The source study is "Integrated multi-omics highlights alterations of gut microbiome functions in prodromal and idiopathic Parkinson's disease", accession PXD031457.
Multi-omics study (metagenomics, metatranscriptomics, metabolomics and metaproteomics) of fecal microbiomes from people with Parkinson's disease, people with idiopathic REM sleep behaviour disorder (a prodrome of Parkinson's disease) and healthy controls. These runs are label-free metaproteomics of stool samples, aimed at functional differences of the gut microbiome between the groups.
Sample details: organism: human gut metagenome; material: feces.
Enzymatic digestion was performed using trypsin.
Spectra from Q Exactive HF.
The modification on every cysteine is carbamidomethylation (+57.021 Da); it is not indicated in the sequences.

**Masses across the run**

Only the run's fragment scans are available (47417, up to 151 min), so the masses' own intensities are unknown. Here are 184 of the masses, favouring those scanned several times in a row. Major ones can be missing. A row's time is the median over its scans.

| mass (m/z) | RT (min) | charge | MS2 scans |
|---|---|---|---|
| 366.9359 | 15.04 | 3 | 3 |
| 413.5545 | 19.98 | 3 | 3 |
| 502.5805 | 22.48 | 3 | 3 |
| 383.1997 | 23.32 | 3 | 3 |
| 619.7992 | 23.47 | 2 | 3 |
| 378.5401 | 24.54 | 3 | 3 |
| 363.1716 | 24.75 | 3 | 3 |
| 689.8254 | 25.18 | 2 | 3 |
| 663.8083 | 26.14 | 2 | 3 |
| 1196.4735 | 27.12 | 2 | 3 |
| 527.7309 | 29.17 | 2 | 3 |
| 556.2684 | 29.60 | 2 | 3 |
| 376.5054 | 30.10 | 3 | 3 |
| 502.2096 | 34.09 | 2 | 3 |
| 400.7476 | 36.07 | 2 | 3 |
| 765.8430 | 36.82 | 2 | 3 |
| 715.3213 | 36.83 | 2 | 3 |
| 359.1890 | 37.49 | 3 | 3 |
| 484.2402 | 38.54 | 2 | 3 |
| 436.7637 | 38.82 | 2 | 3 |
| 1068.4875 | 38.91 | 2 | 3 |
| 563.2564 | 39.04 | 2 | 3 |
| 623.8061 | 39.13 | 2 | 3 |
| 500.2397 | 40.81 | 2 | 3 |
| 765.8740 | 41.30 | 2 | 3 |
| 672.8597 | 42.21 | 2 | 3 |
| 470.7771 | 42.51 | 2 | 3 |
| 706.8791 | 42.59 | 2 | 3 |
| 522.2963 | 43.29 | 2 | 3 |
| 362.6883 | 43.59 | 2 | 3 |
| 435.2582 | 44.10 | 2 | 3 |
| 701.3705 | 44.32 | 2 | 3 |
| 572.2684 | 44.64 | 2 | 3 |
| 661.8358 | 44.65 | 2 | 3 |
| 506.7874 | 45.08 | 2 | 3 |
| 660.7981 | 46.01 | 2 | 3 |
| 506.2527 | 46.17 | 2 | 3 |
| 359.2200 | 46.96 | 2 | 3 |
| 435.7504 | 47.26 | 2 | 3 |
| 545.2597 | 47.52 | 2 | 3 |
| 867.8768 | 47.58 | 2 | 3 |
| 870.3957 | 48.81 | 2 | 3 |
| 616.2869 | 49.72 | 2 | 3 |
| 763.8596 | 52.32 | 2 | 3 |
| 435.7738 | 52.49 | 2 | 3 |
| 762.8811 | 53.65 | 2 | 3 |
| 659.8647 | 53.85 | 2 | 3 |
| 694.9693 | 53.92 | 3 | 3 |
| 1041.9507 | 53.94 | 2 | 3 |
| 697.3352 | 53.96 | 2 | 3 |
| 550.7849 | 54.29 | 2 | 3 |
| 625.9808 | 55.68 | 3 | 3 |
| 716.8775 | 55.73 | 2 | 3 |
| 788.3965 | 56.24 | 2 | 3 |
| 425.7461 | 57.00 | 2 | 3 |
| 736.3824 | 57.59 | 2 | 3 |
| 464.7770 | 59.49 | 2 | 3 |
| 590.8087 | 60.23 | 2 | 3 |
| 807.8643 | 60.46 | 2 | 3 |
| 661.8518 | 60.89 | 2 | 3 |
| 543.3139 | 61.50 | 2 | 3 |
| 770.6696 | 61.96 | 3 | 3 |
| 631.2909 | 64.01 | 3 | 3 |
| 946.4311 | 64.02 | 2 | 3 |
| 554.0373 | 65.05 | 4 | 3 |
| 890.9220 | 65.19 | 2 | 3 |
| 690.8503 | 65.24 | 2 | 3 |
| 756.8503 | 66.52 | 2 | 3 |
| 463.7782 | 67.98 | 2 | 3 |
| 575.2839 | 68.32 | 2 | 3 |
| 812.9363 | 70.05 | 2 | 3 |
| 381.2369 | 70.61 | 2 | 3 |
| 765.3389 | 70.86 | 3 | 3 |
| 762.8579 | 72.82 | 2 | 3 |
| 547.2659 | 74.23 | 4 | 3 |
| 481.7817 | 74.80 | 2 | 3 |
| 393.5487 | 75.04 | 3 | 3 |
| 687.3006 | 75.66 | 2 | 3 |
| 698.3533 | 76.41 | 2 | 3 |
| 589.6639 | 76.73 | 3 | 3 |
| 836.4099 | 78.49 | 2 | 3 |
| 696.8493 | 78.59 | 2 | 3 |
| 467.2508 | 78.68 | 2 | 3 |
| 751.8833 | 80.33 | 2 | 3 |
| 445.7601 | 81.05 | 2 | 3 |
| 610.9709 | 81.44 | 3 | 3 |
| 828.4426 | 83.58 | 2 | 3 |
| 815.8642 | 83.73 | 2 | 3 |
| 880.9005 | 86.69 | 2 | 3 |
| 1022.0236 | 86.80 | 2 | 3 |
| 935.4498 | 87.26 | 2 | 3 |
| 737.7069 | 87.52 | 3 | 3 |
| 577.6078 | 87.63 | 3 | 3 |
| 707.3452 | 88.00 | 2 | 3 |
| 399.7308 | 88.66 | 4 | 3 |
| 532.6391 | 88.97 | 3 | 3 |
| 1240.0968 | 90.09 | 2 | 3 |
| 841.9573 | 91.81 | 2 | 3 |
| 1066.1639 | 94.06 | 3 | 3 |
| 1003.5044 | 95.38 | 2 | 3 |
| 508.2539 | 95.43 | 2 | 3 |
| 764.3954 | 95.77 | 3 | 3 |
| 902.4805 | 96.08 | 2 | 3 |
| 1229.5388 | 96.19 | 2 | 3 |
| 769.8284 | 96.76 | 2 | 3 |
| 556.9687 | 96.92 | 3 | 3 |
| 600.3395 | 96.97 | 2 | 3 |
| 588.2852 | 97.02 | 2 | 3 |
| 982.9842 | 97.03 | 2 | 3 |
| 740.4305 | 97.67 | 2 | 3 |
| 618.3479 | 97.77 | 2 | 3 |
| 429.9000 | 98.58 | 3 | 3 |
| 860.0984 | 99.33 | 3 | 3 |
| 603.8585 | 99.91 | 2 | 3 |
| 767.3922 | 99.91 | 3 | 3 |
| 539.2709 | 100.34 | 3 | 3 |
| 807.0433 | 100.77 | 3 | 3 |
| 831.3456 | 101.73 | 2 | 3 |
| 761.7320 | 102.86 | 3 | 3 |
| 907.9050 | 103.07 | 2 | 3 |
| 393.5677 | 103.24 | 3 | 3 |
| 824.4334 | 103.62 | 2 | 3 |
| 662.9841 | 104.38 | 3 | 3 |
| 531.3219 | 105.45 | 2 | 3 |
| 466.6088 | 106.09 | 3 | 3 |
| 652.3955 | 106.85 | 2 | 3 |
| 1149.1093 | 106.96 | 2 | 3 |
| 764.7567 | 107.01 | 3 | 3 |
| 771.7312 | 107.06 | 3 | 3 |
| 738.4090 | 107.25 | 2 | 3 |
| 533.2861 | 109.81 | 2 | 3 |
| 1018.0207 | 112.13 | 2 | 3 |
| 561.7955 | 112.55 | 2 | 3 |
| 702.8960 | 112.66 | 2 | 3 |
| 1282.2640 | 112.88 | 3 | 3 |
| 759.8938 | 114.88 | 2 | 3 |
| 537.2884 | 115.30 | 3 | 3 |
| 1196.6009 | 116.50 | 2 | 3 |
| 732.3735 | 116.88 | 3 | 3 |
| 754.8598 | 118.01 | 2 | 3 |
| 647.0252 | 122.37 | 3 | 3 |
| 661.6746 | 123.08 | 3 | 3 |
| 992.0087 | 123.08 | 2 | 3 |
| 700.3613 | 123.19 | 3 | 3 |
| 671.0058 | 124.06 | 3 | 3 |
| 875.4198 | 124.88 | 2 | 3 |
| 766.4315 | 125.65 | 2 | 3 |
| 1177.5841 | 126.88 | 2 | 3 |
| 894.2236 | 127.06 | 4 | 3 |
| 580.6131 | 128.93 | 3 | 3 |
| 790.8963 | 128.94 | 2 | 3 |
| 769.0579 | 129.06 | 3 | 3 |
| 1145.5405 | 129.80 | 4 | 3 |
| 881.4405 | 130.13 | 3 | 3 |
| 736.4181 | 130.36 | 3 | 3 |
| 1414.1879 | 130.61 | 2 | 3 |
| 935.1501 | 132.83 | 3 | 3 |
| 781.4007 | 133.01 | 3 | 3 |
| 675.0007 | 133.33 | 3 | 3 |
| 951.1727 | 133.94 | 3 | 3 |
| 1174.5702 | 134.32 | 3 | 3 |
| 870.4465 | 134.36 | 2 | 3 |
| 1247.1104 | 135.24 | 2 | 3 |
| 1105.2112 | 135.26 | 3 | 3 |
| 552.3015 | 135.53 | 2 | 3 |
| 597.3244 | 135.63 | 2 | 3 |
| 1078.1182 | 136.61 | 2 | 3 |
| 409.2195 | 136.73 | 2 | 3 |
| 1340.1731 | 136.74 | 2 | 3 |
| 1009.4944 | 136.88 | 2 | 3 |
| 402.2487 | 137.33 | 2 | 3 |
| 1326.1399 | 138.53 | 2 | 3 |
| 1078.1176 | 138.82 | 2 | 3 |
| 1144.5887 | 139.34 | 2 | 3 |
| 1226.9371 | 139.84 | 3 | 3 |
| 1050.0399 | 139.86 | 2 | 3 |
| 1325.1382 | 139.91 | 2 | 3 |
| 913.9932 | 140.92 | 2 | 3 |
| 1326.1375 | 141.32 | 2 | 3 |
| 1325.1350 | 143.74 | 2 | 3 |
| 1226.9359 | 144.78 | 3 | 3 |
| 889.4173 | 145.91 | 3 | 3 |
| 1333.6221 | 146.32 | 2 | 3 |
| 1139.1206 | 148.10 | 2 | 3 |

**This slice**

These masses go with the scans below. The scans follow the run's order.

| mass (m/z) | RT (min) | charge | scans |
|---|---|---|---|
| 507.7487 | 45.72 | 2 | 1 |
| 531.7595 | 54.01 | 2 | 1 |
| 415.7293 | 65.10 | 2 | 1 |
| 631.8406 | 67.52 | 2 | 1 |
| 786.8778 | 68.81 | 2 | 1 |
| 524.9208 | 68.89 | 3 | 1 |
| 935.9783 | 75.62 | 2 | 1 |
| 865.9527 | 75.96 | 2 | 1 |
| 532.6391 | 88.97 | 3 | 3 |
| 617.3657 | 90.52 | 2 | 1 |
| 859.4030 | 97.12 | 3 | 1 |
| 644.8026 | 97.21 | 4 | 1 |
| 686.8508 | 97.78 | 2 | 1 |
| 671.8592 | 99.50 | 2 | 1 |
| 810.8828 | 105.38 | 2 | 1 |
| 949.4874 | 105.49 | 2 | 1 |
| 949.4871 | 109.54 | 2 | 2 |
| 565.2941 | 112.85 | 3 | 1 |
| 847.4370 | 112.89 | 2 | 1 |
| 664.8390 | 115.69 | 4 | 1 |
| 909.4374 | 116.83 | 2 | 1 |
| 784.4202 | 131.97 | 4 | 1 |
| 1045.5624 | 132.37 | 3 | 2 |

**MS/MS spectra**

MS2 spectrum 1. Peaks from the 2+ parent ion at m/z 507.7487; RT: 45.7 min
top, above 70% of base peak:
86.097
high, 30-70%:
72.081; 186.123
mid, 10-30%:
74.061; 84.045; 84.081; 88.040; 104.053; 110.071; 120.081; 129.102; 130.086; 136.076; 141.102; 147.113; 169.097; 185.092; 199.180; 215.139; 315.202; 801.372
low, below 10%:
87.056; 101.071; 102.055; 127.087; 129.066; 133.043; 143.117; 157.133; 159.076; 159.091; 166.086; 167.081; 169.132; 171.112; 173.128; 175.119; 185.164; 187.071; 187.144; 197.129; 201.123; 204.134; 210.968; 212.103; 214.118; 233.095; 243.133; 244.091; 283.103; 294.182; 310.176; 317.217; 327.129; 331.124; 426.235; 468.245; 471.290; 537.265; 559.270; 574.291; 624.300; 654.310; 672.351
Proposed peptide: NVFGESAYK [75%] or other [25%]
Labelled peaks:
- y1, 147.11
- y2, 310.18
- y4, 468.25
- y6, 654.31
- y7, 801.37
- b2, 214.12
- y1-H2O, 129.10
- y1-NH3, 130.09
- a1, 87.06
- a2, 186.12
- immonium V, 72.08
- immonium E-H2O, 84.05
- immonium K-NH3, 84.08
- immonium E, 102.06
- immonium F, 120.08
- immonium Y, 136.08

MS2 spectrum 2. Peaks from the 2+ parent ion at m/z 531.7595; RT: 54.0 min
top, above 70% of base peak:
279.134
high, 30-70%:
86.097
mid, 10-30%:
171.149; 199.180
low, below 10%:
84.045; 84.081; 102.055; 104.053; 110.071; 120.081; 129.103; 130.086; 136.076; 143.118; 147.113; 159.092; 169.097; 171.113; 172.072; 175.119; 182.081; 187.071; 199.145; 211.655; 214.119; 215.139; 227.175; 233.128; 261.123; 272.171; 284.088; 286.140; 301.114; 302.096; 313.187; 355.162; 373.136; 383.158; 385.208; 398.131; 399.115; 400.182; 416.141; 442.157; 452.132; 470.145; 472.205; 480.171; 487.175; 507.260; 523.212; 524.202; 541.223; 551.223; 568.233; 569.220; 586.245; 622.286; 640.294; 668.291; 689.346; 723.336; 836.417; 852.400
Proposed peptide: VVNGEDAVPY [40%] or other [60%]
Labelled peaks:
- y1, 182.08
- y2, 279.13
- b2, 199.15
- b3, 313.19
- y2-H2O, 261.12
- b7-NH3, 668.29
- a2, 171.15
- int. GED-H2O, 284.09
- int. DAV, 286.14
- int. NGE, 301.11
- int. GED, 302.10
- int. GEDA, 373.14
- int. VNGE, 400.18
- int. NGED, 416.14
- immonium E-H2O, 84.05
- immonium E, 102.06
- immonium Y, 136.08

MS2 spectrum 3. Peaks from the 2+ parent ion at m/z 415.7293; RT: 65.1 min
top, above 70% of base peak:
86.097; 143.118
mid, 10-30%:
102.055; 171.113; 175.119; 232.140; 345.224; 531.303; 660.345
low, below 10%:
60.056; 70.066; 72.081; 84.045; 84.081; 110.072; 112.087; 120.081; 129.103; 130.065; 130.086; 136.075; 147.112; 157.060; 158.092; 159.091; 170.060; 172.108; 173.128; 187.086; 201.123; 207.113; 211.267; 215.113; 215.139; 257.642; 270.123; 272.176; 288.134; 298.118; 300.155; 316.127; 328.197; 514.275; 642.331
Proposed peptide: GLEWLGR [30%] or GIEWLGR [30%] or GLEWIGR [30%] or other [10%]
Labelled peaks under the best match:
- y1, 175.12
- y2, 232.14
- y3, 345.22
- y4, 531.30
- y5, 660.35
- b2, 171.11
- b3, 300.16
- y1-NH3, 158.09
- y2-NH3, 215.11
- y3-NH3, 328.20
- y4-NH3, 514.28
- y4-NH3^2+, 257.64
- y5-H2O, 642.33
- a2, 143.12
- int. EW-CO, 288.13
- int. EW-H2O, 298.12
- int. EW, 316.13
- immonium E-H2O, 84.05
- immonium L/I, 86.10
- immonium E, 102.06
- immonium R-NH3, 112.09
- immonium W, 159.09

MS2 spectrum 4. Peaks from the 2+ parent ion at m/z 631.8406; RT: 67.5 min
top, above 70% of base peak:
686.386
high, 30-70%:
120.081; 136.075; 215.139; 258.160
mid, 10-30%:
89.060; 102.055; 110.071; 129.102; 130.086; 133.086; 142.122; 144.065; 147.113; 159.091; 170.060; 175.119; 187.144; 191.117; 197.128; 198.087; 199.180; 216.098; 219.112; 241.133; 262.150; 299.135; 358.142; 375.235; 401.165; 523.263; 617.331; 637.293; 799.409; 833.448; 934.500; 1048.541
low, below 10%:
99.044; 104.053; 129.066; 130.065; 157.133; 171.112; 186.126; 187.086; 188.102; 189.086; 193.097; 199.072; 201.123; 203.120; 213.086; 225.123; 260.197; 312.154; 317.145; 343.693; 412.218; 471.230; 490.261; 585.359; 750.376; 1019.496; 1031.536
Proposed peptide: ITNTFPVDVTR [99%]
Labelled peaks:
- y1, 175.12
- y3, 375.24
- y4, 490.26
- y6, 686.39
- y6^2+, 343.69
- y7, 833.45
- y8, 934.50
- y9, 1048.54
- b2, 215.14
- b2-H2O, 197.13
- b3-NH3, 312.15
- b4-H2O, 412.22
- a2, 187.14
- int. TNT-H2O, 299.14
- int. TNT, 317.15
- immonium F, 120.08

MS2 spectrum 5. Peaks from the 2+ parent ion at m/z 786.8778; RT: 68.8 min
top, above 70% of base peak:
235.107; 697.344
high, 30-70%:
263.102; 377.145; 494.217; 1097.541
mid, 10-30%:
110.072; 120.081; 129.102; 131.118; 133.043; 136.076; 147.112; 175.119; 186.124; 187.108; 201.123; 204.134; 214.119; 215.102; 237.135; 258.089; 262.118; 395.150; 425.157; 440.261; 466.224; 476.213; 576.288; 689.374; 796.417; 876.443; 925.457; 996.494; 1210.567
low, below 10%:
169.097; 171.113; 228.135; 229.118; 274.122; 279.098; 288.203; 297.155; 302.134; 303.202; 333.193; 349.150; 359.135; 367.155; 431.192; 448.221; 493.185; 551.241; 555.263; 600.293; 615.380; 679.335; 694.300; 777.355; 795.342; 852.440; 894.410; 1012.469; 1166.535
Proposed peptide: DFNVTAEVPCHVGK [99%]
Labelled peaks:
- y1, 147.11
- y2, 204.13
- y3, 303.20
- y4, 440.26
- y5, 600.29
- y6, 697.34
- y7, 796.42
- y8, 925.46
- y9, 996.49
- y10, 1097.54
- b2, 263.10
- b3, 377.15
- b4, 476.21
- y1-H2O, 129.10
- y2-H2O, 186.12
- y2-NH3, 187.11
- b3-H2O, 359.14
- a2, 235.11
- a3, 349.15
- a4, 448.22
- int. VT, 201.12
- int. NV, 214.12
- int. EV, 229.12
- int. HV, 237.14
- int. PC, 258.09
- int. FN, 262.12
- int. TAE, 302.13
- int. PCH, 395.15
- int. VPCH, 494.22
- int. PCHVG, 551.24
- immonium H, 110.07
- immonium F, 120.08
- immonium C(cam), 133.04

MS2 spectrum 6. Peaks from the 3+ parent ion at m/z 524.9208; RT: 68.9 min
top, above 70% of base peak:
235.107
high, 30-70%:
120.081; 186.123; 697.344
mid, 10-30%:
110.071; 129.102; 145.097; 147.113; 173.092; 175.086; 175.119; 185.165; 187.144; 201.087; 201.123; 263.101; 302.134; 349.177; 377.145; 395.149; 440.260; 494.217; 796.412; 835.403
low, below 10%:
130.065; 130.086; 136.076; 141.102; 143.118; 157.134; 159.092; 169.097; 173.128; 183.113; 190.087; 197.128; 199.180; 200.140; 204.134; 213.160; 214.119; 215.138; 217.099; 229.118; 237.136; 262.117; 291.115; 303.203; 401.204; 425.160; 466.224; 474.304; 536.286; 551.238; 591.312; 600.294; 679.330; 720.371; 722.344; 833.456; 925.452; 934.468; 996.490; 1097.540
The same neutral mass as scan 5, in a different charge state and at about the same time. Recurring here: that scan's y3, y4, y5, y6, y7, y8, y9 and y10.
Proposed peptide: DFNVTAEVPCHVGK [99%]
Labelled peaks:
- y1, 147.11
- y2, 204.13
- y3, 303.20
- y4, 440.26
- y5, 600.29
- y6, 697.34
- y6^2+, 349.18
- y7, 796.41
- y8, 925.45
- y9, 996.49
- y10, 1097.54
- b2, 263.10
- b3, 377.15
- y1-H2O, 129.10
- y1-NH3, 130.09
- y2-H2O, 186.12
- a2, 235.11
- int. TA-CO, 145.10
- int. TA, 173.09
- int. VT-CO, 173.13
- int. VT-H2O, 183.11
- int. VP, 197.13
- int. AE, 201.09
- int. VT, 201.12
- int. NV, 214.12
- int. EV, 229.12
- int. HV, 237.14
- int. FN, 262.12
- int. TAE, 302.13
- int. PCH, 395.15
- int. VTAE, 401.20
- int. VPCH, 494.22
- int. PCHVG, 551.24
- immonium H, 110.07
- immonium F, 120.08

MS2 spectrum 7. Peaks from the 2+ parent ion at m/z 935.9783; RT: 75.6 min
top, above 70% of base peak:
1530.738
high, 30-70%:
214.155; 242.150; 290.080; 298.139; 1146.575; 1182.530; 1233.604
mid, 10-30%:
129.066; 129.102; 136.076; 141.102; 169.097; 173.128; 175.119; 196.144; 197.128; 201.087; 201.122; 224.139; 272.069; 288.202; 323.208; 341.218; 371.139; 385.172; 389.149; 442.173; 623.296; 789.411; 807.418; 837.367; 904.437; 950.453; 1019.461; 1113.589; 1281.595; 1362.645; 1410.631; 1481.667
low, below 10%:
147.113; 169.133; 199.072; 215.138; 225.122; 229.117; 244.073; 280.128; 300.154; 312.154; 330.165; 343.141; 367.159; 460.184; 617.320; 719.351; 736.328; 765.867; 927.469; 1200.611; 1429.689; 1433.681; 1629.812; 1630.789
Proposed peptide: QIVPAESPVITCQCIR [99%]
Labelled peaks:
- y1, 175.12
- y2, 288.20
- y5, 736.33
- y6, 837.37
- y7, 950.45
- y9, 1146.58
- y10, 1233.60
- y11, 1362.65
- y12, 1433.68
- y13, 1530.74
- y13^2+, 765.87
- y14, 1629.81
- b2, 242.15
- b3, 341.22
- b2-H2O, 224.14
- b2-NH3, 225.12
- b3-H2O, 323.21
- a2, 214.16
- prec-NH3^2+, 927.47
- int. PA-CO, 141.10
- int. PA, 169.10
- int. VP-CO, 169.13
- int. VP, 197.13
- int. AE, 201.09
- int. IT, 215.14
- int. PAE-H2O, 280.13
- int. PAE, 298.14
- int. PAES, 385.17

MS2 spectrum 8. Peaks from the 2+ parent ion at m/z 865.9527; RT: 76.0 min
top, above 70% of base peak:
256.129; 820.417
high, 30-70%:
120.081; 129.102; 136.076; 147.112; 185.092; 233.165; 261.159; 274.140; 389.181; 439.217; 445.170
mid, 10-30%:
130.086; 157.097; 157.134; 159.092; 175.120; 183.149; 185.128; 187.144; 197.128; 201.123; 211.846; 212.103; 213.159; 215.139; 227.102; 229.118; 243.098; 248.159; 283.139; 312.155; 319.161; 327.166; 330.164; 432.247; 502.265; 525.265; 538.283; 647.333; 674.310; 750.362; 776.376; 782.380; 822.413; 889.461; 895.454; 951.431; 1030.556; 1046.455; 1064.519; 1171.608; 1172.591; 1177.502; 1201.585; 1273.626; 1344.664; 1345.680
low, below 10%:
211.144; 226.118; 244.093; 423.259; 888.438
Proposed peptide: TTAIAGGEPIPYQIGDK [99%]
Labelled peaks:
- y1, 147.11
- y3, 319.16
- y4, 432.25
- y7, 820.42
- y9, 1030.56
- y12, 1273.63
- y13, 1344.66
- b3, 274.14
- b12, 1171.61
- y1-H2O, 129.10
- y1-NH3, 130.09
- b2-H2O, 185.09
- b3-H2O, 256.13
- int. GGE, 244.09
- int. PYQ, 389.18
- int. IPYQ, 502.27
- int. PYQIGD, 674.31
- immonium Y, 136.08

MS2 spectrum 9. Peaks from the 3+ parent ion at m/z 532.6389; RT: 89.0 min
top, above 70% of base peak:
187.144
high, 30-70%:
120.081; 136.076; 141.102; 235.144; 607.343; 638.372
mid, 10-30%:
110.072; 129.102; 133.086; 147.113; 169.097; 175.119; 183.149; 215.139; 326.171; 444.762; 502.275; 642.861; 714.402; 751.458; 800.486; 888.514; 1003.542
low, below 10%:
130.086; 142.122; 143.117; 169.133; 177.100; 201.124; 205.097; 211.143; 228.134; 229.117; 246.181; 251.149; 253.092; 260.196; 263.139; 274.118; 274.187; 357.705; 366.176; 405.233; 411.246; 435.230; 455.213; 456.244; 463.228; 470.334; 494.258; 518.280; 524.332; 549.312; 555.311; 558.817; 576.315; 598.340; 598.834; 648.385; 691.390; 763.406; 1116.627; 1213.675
Proposed peptide: TLPAPLDHINLHVR [99%]
Labelled peaks:
- y1, 175.12
- y2, 274.19
- y3, 411.25
- y4, 524.33
- y5, 638.37
- y6, 751.46
- y7, 888.51
- y7^2+, 444.76
- y8, 1003.54
- y8^2+, 502.28
- y9, 1116.63
- y9^2+, 558.82
- y10, 1213.68
- y10^2+, 607.34
- y11^2+, 642.86
- y12^2+, 691.39
- b2, 215.14
- y10-H2O^2+, 598.34
- y10-NH3^2+, 598.83
- a2, 187.14
- int. PA-CO, 141.10
- int. PA, 169.10
- int. LP-CO, 183.15
- int. LD-CO, 201.12
- int. LP, 211.14
- int. IN, 228.13
- int. LD, 229.12
- int. HI, 251.15
- int. DH, 253.09
- int. PLD, 326.17
- int. LDH, 366.18
- int. PLDH, 463.23
- int. PAPLD, 494.26
- int. PLDHI, 576.32
- immonium H, 110.07

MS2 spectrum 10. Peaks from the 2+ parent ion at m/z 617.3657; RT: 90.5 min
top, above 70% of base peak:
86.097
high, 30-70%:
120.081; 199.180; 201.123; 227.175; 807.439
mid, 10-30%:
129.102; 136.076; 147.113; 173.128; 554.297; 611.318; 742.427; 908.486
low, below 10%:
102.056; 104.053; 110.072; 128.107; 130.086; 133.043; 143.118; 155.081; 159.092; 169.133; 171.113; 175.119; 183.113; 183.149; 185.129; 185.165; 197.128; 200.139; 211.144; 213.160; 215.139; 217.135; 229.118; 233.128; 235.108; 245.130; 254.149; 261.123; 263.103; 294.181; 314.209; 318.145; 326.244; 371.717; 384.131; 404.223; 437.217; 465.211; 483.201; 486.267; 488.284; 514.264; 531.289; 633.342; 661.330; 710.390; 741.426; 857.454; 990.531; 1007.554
Proposed peptide: ILVTPVGPYFK [99%]
Labelled peaks:
- y1, 147.11
- y2, 294.18
- y4, 554.30
- y5, 611.32
- y6, 710.39
- y7, 807.44
- y7^2+, 404.22
- y8, 908.49
- y9, 1007.55
- b2, 227.18
- b3, 326.24
- y1-H2O, 129.10
- y1-NH3, 130.09
- y9-NH3, 990.53
- a2, 199.18
- int. GP, 155.08
- int. PV-CO, 169.13
- int. VT-CO, 173.13
- int. VT-H2O, 183.11
- int. LV-CO, 185.17
- int. PV, 197.13
- int. VT, 201.12
- int. LV, 213.16
- int. PY-CO, 233.13
- int. PVG, 254.15
- int. PY, 261.12
- int. LVT, 314.21
- int. GPY, 318.15
- int. GPYF, 465.21
- int. PVGPY, 514.26
- int. PVGPYF, 661.33
- immonium L/I, 86.10
- immonium F, 120.08
- immonium Y, 136.08

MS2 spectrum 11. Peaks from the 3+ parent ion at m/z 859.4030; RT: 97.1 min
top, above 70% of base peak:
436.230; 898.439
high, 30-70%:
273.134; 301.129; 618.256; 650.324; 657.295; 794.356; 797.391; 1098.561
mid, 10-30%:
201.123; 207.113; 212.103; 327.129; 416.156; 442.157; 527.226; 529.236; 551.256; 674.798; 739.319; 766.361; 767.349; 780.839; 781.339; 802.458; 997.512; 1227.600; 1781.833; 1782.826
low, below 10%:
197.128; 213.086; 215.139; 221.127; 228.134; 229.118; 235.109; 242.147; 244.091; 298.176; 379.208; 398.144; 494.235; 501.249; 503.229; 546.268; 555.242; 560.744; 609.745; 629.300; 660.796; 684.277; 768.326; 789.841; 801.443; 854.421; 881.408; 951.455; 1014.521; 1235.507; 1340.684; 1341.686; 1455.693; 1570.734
Proposed peptide: HYDIQHPNDDLETVTFVDGFGR as its M+1 isotope [99%]
Labelled peaks:
- y3, 379.21
- y4, 436.23
- y5, 551.26
- y6, 650.32
- y7, 797.39
- y8, 898.44
- y9, 997.51
- y10, 1098.56
- y11, 1227.60
- y12, 1340.68
- y14, 1570.73
- y16, 1781.83
- b2, 301.13
- b3, 416.16
- b4, 529.24
- b5, 657.30
- b6, 794.36
- b8^2+, 503.23
- b9^2+, 560.74
- b10, 1235.51
- b10^2+, 618.26
- b11^2+, 674.80
- b12^2+, 739.32
- b13^2+, 789.84
- y8-NH3, 881.41
- b3-H2O, 398.14
- b10-NH3^2+, 609.75
- b13-H2O^2+, 780.84
- a2, 273.13
- a5, 629.30
- a6, 766.36
- int. TV, 201.12
- int. PN, 212.10
- int. DI, 229.12
- int. IQ, 242.15
- int. PND, 327.13
- int. PNDD, 442.16
- int. DIQH, 494.24
- int. PNDDL, 555.24
- int. PNDDLE, 684.28
- b13-H2O^2+ 13C, 781.34
- y12 13C, 1341.69
- y16 13C, 1782.83

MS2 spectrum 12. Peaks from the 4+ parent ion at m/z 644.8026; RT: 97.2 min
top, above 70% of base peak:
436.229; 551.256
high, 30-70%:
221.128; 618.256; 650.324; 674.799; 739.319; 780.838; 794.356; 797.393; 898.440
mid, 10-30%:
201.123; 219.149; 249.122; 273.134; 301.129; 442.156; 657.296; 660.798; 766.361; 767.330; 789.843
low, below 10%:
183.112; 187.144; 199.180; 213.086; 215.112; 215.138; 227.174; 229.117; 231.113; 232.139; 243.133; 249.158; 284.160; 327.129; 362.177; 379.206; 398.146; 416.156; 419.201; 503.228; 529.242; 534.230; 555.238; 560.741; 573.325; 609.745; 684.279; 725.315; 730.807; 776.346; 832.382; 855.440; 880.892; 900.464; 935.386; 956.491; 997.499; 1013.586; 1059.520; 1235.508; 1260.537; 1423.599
Proposed peptide: HYDIQHPNDDLETVTFVDGFGR as its M+1 isotope [99%]
Labelled peaks:
- y2, 232.14
- y3, 379.21
- y4, 436.23
- y5, 551.26
- y6, 650.32
- y7, 797.39
- y8, 898.44
- y9, 997.50
- b2, 301.13
- b3, 416.16
- b4, 529.24
- b5, 657.30
- b6, 794.36
- b8^2+, 503.23
- b9^2+, 560.74
- b10, 1235.51
- b10^2+, 618.26
- b11^2+, 674.80
- b12^2+, 739.32
- b13^2+, 789.84
- y2-NH3, 215.11
- y3-NH3, 362.18
- y4-NH3, 419.20
- y5-NH3, 534.23
- b3-H2O, 398.15
- b6-H2O, 776.35
- b10-NH3^2+, 609.75
- b12-NH3^2+, 730.81
- b13-H2O^2+, 780.84
- b15-H2O^2+, 880.89
- a2, 273.13
- a6, 766.36
- int. TV-H2O, 183.11
- int. TV, 201.12
- int. LE-CO, 215.14
- int. TF-CO, 221.13
- int. DI, 229.12
- int. TF-H2O, 231.11
- int. LE, 243.13
- int. TF, 249.12
- int. PND, 327.13
- int. PNDD, 442.16
- int. PNDDL, 555.24
- int. PNDDLE, 684.28

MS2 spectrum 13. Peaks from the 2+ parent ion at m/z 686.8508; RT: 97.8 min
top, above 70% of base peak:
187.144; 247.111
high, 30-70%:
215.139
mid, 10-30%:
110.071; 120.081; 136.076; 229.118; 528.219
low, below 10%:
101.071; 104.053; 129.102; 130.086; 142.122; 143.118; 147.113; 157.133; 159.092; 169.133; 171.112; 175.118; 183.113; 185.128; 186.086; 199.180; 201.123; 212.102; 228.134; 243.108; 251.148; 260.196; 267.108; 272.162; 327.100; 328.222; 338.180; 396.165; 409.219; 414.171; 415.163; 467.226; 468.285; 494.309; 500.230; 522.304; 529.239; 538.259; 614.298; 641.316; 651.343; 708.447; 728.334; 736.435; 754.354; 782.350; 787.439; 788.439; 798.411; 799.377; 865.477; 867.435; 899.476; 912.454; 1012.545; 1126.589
Proposed peptide: TIIASLHEFNPM [98%]
Labelled peaks:
- y2, 247.11
- b2, 215.14
- b3, 328.22
- b7, 736.44
- b8, 865.48
- b9, 1012.55
- b10, 1126.59
- b5-H2O, 468.29
- a2, 187.14
- int. IA-CO, 157.13
- int. SL-H2O, 183.11
- int. IA, 185.13
- int. SL, 201.12
- int. NP, 212.10
- int. LH, 251.15
- int. HE, 267.11
- int. IAS, 272.16
- int. SLH, 338.18
- int. ASLH, 409.22
- int. SLHE, 467.23
- int. HEFN, 528.22
- immonium M, 104.05
- immonium H, 110.07
- immonium F, 120.08

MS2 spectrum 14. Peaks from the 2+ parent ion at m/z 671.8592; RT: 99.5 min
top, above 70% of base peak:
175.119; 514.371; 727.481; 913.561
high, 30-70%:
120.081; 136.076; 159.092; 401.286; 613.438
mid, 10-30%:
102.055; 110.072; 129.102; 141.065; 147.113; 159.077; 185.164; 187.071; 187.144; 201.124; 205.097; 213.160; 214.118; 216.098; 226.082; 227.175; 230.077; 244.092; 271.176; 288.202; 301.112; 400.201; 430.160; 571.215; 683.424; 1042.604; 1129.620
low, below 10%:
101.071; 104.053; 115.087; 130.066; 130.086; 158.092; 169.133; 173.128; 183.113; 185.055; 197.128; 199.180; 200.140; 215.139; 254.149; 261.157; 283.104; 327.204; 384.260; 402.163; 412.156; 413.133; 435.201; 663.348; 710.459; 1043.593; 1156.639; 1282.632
Proposed peptide: ADNEWNVILLR [99%]
Labelled peaks:
- y1, 175.12
- y2, 288.20
- y3, 401.29
- y4, 514.37
- y5, 613.44
- y6, 727.48
- y7, 913.56
- y8, 1042.60
- y9, 1156.64
- b2, 187.07
- b3, 301.11
- b4, 430.16
- y1-NH3, 158.09
- y2-NH3, 271.18
- y3-NH3, 384.26
- y6-NH3, 710.46
- b3-H2O, 283.10
- b4-NH3, 413.13
- a2, 159.08
- a4, 402.16
- prec-NH3^2+, 663.35
- int. VI-CO, 185.16
- int. IL-CO, 199.18
- int. VI, 213.16
- int. NV, 214.12
- int. NE-CO, 216.10
- int. NE-H2O, 226.08
- int. IL, 227.18
- int. DN, 230.08
- int. NE, 244.09
- int. NVI, 327.20
- immonium E, 102.06
- immonium W, 159.09

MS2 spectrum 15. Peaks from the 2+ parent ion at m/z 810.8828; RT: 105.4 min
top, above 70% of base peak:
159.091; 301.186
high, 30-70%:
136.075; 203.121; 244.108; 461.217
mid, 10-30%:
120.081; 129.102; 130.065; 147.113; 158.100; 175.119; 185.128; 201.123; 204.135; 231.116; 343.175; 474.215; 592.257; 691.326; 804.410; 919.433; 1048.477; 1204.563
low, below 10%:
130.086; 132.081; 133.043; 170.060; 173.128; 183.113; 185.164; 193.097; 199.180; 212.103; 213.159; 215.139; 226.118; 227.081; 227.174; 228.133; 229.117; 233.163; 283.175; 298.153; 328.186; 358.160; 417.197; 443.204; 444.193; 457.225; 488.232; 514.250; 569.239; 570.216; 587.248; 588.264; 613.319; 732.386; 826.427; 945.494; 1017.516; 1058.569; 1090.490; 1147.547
Proposed peptide: MVWGVEDIVMCPGK [99%]
Labelled peaks:
- y1, 147.11
- y2, 204.14
- y3, 301.19
- y4, 461.22
- y5, 592.26
- y6, 691.33
- y7, 804.41
- y8, 919.43
- y9, 1048.48
- y10, 1147.55
- y11, 1204.56
- b2, 231.12
- b3, 417.20
- b4, 474.22
- y1-H2O, 129.10
- y1-NH3, 130.09
- y3-H2O, 283.18
- y4-H2O, 443.20
- y4-NH3, 444.19
- a2, 203.12
- int. IV-CO, 185.16
- int. VE-CO, 201.12
- int. IV, 213.16
- int. VE, 229.12
- int. WG, 244.11
- int. DIV, 328.19
- int. VWG, 343.18
- int. EDI, 358.16
- int. VEDI, 457.23
- immonium C(cam), 133.04
- immonium W, 159.09

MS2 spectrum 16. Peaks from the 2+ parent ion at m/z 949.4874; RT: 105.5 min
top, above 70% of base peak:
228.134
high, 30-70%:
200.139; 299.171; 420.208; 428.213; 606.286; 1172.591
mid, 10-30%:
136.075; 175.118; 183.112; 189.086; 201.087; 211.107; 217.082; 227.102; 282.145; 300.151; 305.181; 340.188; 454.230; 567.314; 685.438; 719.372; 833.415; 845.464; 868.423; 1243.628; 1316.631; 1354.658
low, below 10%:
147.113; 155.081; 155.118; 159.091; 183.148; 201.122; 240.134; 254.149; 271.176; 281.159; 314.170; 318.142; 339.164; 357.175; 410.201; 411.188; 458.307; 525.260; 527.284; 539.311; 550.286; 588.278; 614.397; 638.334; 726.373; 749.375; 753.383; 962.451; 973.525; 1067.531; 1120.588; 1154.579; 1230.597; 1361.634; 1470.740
Proposed peptide: NLAEVQAPLENLWDGTK [99%]
Labelled peaks:
- y1, 147.11
- y3, 305.18
- y4, 420.21
- y5, 606.29
- y6, 719.37
- y7, 833.42
- y8, 962.45
- y10, 1172.59
- y11, 1243.63
- y13, 1470.74
- b2, 228.13
- b3, 299.17
- b4, 428.21
- b5, 527.28
- b7, 726.37
- y5-H2O, 588.28
- y10-H2O, 1154.58
- y12-NH3, 1354.66
- b2-NH3, 211.11
- b3-H2O, 281.16
- b3-NH3, 282.15
- b4-H2O, 410.20
- b4-NH3, 411.19
- a2, 200.14
- a3, 271.18
- int. AE, 201.09
- int. LAE, 314.17
- int. EVQ-H2O, 339.16
- int. PLE, 340.19
- int. EVQ, 357.18
- int. PLEN, 454.23
- int. PLENL, 567.31
- immonium W, 159.09

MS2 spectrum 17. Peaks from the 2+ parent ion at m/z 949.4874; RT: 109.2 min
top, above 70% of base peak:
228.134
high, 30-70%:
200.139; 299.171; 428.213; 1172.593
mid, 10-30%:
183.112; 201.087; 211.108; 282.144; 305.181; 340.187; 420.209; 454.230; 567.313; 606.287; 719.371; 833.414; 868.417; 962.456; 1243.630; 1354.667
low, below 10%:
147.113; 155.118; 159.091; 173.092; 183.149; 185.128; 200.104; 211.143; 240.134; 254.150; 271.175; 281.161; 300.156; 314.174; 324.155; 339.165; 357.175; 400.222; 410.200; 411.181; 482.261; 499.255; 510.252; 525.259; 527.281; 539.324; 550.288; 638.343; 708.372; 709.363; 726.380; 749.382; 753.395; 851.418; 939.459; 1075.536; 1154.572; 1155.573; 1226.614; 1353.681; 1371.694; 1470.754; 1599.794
The same precursor as scan 16, but 4 min later. Recurring here: that scan's y4, y5, y6, y7, y8, y10, y11 and y13.
Proposed peptide: NLAEVQAPLENLWDGTK [99%]
Labelled peaks:
- y1, 147.11
- y3, 305.18
- y4, 420.21
- y5, 606.29
- y6, 719.37
- y7, 833.41
- y8, 962.46
- y9, 1075.54
- y10, 1172.59
- y11, 1243.63
- y12, 1371.69
- y13, 1470.75
- y14, 1599.79
- b2, 228.13
- b3, 299.17
- b4, 428.21
- b5, 527.28
- b7, 726.38
- y10-H2O, 1154.57
- y10-NH3, 1155.57
- y12-H2O, 1353.68
- y12-NH3, 1354.67
- b2-NH3, 211.11
- b3-H2O, 281.16
- b3-NH3, 282.14
- b4-H2O, 410.20
- b5-NH3, 510.25
- b7-H2O, 708.37
- a2, 200.14
- a3, 271.18
- int. AE-CO, 173.09
- int. PL-CO, 183.15
- int. LA, 185.13
- int. QA, 200.10
- int. AE, 201.09
- int. PL, 211.14
- int. AEV, 300.16
- int. EVQ-H2O, 339.17
- int. PLE, 340.19
- int. EVQ, 357.18
- int. PLEN, 454.23
- int. PLENL, 567.31
- int. PLENLW, 753.40
- immonium W, 159.09

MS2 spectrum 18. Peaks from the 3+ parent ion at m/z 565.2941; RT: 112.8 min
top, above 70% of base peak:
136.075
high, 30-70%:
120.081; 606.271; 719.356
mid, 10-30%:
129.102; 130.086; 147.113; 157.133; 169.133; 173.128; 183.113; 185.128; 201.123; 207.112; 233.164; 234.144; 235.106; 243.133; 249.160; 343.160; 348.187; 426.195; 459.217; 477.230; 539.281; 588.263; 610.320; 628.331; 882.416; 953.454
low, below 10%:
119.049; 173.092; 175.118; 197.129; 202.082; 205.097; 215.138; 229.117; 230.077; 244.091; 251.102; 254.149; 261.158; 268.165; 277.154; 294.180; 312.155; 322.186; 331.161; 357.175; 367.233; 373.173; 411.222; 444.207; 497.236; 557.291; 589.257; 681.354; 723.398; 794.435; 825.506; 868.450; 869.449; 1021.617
Proposed peptide: IATVGDAIAYIEENSK [99%]
Labelled peaks:
- y1, 147.11
- y2, 234.14
- y3, 348.19
- y4, 477.23
- y5, 606.27
- y6, 719.36
- y7, 882.42
- y8, 953.45
- b2, 185.13
- b6, 557.29
- b7, 628.33
- y1-H2O, 129.10
- y1-NH3, 130.09
- y3-NH3, 331.16
- y4-H2O, 459.22
- y5-H2O, 588.26
- b3-H2O, 268.17
- b4-H2O, 367.23
- b6-H2O, 539.28
- b7-H2O, 610.32
- b8-H2O, 723.40
- b9-H2O, 794.44
- a2, 157.13
- int. AT, 173.09
- int. TV-CO, 173.13
- int. TV-H2O, 183.11
- int. TV, 201.12
- int. NS, 202.08
- int. AY-CO, 207.11
- int. IE-CO, 215.14
- int. AY, 235.11
- int. IE, 243.13
- int. EN, 244.09
- int. YI-CO, 249.16
- int. YI, 277.15
- int. VGDA, 343.16
- int. GDAI, 357.18
- int. TVGD, 373.17
- immonium Y, 136.08

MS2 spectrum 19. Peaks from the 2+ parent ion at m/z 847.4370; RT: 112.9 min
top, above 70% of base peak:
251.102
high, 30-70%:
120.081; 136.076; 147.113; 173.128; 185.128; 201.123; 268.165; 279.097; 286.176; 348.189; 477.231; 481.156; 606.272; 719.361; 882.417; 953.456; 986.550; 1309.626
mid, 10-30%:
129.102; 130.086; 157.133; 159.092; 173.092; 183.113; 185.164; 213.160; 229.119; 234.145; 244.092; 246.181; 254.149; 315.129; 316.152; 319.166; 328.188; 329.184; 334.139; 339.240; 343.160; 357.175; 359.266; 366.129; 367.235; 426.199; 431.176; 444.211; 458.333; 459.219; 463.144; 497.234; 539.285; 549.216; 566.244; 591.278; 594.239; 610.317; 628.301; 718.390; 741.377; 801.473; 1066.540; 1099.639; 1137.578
The same neutral mass as scan 18, at another charge and at about the same time. Recurring here: scan 18's y1, y2, y3, y4, y5, y6, y7 and y8.
Proposed peptide: IATVGDAIAYIEENSK [99%]
Labelled peaks:
- y1, 147.11
- y2, 234.15
- y3, 348.19
- y4, 477.23
- y5, 606.27
- y6, 719.36
- y7, 882.42
- y8, 953.46
- y9, 1066.54
- y10, 1137.58
- y12, 1309.63
- b2, 185.13
- b3, 286.18
- y1-H2O, 129.10
- y1-NH3, 130.09
- y4-H2O, 459.22
- b3-H2O, 268.17
- b4-H2O, 367.24
- b6-H2O, 539.29
- b7-H2O, 610.32
- a2, 157.13
- int. AT, 173.09
- int. TV-CO, 173.13
- int. TV-H2O, 183.11
- int. TV, 201.12
- int. EN, 244.09
- int. ATVG, 329.18
- int. VGDA, 343.16
- int. GDAI, 357.18
- immonium Y, 136.08

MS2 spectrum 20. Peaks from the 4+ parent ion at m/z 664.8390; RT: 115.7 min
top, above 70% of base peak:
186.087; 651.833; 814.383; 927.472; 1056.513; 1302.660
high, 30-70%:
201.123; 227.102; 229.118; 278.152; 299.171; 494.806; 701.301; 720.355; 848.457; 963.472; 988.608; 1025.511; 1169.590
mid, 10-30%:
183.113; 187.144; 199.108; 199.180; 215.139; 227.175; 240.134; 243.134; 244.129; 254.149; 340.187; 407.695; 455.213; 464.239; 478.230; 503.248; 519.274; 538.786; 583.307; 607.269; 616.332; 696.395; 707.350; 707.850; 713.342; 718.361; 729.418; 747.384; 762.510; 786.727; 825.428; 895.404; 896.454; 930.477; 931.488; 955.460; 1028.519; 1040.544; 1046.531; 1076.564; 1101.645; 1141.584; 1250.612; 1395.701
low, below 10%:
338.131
Proposed peptide: NAITCRPADLLEPELDKIEAEMK [90%]
Labelled peaks:
- y2, 278.15
- y4, 478.23
- y5, 607.27
- y6, 720.36
- y7, 848.46
- y8, 963.47
- y9, 1076.56
- y9^2+, 538.79
- y11, 1302.66
- y11^2+, 651.83
- y20^3+, 786.73
- b2, 186.09
- b3, 299.17
- y12-H2O^2+, 707.35
- int. LEP, 340.19
- int. PELD, 455.21
- int. PELDK, 583.31
- int. PELDKI, 696.40
- y12-H2O^2+ 13C, 707.85

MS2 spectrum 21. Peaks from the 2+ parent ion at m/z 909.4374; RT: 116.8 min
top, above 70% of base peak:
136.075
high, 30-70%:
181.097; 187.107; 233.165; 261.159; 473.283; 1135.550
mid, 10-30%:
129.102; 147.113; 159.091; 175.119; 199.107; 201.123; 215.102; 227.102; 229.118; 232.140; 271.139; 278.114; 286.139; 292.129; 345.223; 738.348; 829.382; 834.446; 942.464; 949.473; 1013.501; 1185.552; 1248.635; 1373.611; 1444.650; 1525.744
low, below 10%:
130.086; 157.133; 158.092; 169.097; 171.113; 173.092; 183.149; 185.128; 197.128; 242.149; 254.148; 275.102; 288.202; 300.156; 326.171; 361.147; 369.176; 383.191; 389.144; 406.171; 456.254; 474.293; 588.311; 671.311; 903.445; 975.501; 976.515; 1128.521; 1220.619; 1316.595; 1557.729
Proposed peptide: YQGGYIWDFVDQGLR as its M+1 isotope [50%] or YQGGYIWDFVDQGIR as its M+1 isotope [50%]
Labelled peaks under the best match:
- y1, 175.12
- y2, 288.20
- y3, 345.22
- y4, 473.28
- y5, 588.31
- y7, 834.45
- y8, 949.47
- y9, 1135.55
- y10, 1248.64
- y13, 1525.74
- b2, 292.13
- b4, 406.17
- y1-NH3, 158.09
- y4-NH3, 456.25
- b2-NH3, 275.10
- b4-NH3, 389.14
- int. GGY, 278.11
- immonium Y, 136.08
- immonium W, 159.09

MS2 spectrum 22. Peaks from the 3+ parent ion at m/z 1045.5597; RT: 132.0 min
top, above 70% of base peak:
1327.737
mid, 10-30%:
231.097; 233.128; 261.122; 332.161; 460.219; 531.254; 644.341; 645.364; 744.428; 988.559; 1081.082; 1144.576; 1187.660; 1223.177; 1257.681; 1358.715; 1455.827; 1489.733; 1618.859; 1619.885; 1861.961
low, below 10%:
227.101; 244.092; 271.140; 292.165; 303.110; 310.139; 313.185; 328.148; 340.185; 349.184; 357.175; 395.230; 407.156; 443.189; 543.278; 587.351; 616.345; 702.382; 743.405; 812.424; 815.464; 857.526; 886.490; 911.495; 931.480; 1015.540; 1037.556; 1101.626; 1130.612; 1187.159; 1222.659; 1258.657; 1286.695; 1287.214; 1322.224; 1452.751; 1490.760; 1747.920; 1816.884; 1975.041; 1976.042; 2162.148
Proposed peptide: TEPYAQALVSVINEYKPEIMLVGATAIGR as its M+1 isotope [99%]
Labelled peaks:
- y7, 645.36
- y8, 744.43
- y9, 857.53
- y10, 988.56
- y11, 1101.63
- y13, 1327.74
- y14, 1455.83
- y15, 1618.86
- y16, 1747.92
- y17, 1861.96
- y17^2+, 931.48
- y18, 1975.04
- y19^2+, 1037.56
- y20^2+, 1081.08
- y21^2+, 1130.61
- y22^2+, 1187.16
- y23^2+, 1222.66
- y24^2+, 1286.70
- y25^2+, 1322.22
- b2, 231.10
- b3, 328.15
- b3-H2O, 310.14
- int. EP, 227.10
- int. PY-CO, 233.13
- int. NE, 244.09
- int. PY, 261.12
- int. AQA, 271.14
- int. YK, 292.17
- int. QAL, 313.19
- int. PYA, 332.16
- int. PEI, 340.19
- int. INE, 357.18
- int. NEY, 407.16
- int. PYAQ, 460.22
- int. PYAQA, 531.25
- y22^2+ 13C, 1187.66
- y18 13C, 1976.04

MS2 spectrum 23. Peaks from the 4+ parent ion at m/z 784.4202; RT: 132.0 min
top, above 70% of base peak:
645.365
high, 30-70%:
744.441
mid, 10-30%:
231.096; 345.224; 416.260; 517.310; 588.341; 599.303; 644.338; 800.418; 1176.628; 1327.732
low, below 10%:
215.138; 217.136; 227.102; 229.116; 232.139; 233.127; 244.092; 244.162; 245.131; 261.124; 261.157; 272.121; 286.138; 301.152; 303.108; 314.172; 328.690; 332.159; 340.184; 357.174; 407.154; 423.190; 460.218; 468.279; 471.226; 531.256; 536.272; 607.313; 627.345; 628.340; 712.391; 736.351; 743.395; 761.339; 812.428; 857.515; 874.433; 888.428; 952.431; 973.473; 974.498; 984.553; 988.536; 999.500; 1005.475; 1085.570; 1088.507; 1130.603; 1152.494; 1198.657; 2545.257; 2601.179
Proposed peptide: TEPYAQALVSVINEYKPEIMLVGATAIGR as its M+1 isotope [85%] or other [15%]
Labelled peaks:
- y2, 232.14
- y3, 345.22
- y4, 416.26
- y5, 517.31
- y6, 588.34
- y7, 645.37
- y8, 744.44
- y9, 857.52
- y10, 988.54
- y13, 1327.73
- y21^2+, 1130.60
- b2, 231.10
- b7, 761.34
- b8, 874.43
- y7-H2O, 627.35
- y7-NH3, 628.34
- int. IM-CO, 217.14
- int. EP, 227.10
- int. PY-CO, 233.13
- int. NE, 244.09
- int. IM, 245.13
- int. PY, 261.12
- int. PYA, 332.16
- int. PEI, 340.18
- int. INE, 357.17
- int. NEY, 407.15
- int. PYAQ, 460.22
- int. KPEI, 468.28
- int. PEIM, 471.23
- int. PYAQA, 531.26
- int. PYAQAL, 644.34

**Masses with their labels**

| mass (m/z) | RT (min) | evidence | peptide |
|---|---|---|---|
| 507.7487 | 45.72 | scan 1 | NVFGESAYK (uncertain) |
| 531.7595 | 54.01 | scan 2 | VVNGEDAVPY (only a guess) |
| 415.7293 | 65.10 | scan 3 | GLEWLGR (I or L uncertain) |
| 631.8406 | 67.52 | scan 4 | ITNTFPVDVTR |
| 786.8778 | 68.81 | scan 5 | DFNVTAEVPCHVGK |
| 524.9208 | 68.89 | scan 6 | DFNVTAEVPCHVGK |
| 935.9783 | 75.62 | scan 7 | QIVPAESPVITCQCIR |
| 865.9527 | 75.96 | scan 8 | TTAIAGGEPIPYQIGDK |
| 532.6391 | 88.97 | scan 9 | TLPAPLDHINLHVR |
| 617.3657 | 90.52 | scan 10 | ILVTPVGPYFK |
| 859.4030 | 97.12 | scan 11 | HYDIQHPNDDLETVTFVDGFGR as its M+1 isotope |
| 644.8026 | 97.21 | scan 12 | HYDIQHPNDDLETVTFVDGFGR as its M+1 isotope |
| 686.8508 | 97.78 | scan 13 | TIIASLHEFNPM |
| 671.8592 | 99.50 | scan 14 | ADNEWNVILLR |
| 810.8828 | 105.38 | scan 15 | MVWGVEDIVMCPGK |
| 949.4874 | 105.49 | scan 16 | NLAEVQAPLENLWDGTK |
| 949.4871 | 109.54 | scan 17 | NLAEVQAPLENLWDGTK |
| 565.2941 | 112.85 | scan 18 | IATVGDAIAYIEENSK |
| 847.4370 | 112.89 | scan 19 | IATVGDAIAYIEENSK |
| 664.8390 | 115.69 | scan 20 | NAITCRPADLLEPELDKIEAEMK |
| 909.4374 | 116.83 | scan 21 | YQGGYIWDFVDQGLR as its M+1 isotope (I or L uncertain) |
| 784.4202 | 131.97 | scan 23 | TEPYAQALVSVINEYKPEIMLVGATAIGR as its M+1 isotope |
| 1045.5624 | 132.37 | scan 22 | TEPYAQALVSVINEYKPEIMLVGATAIGR as its M+1 isotope |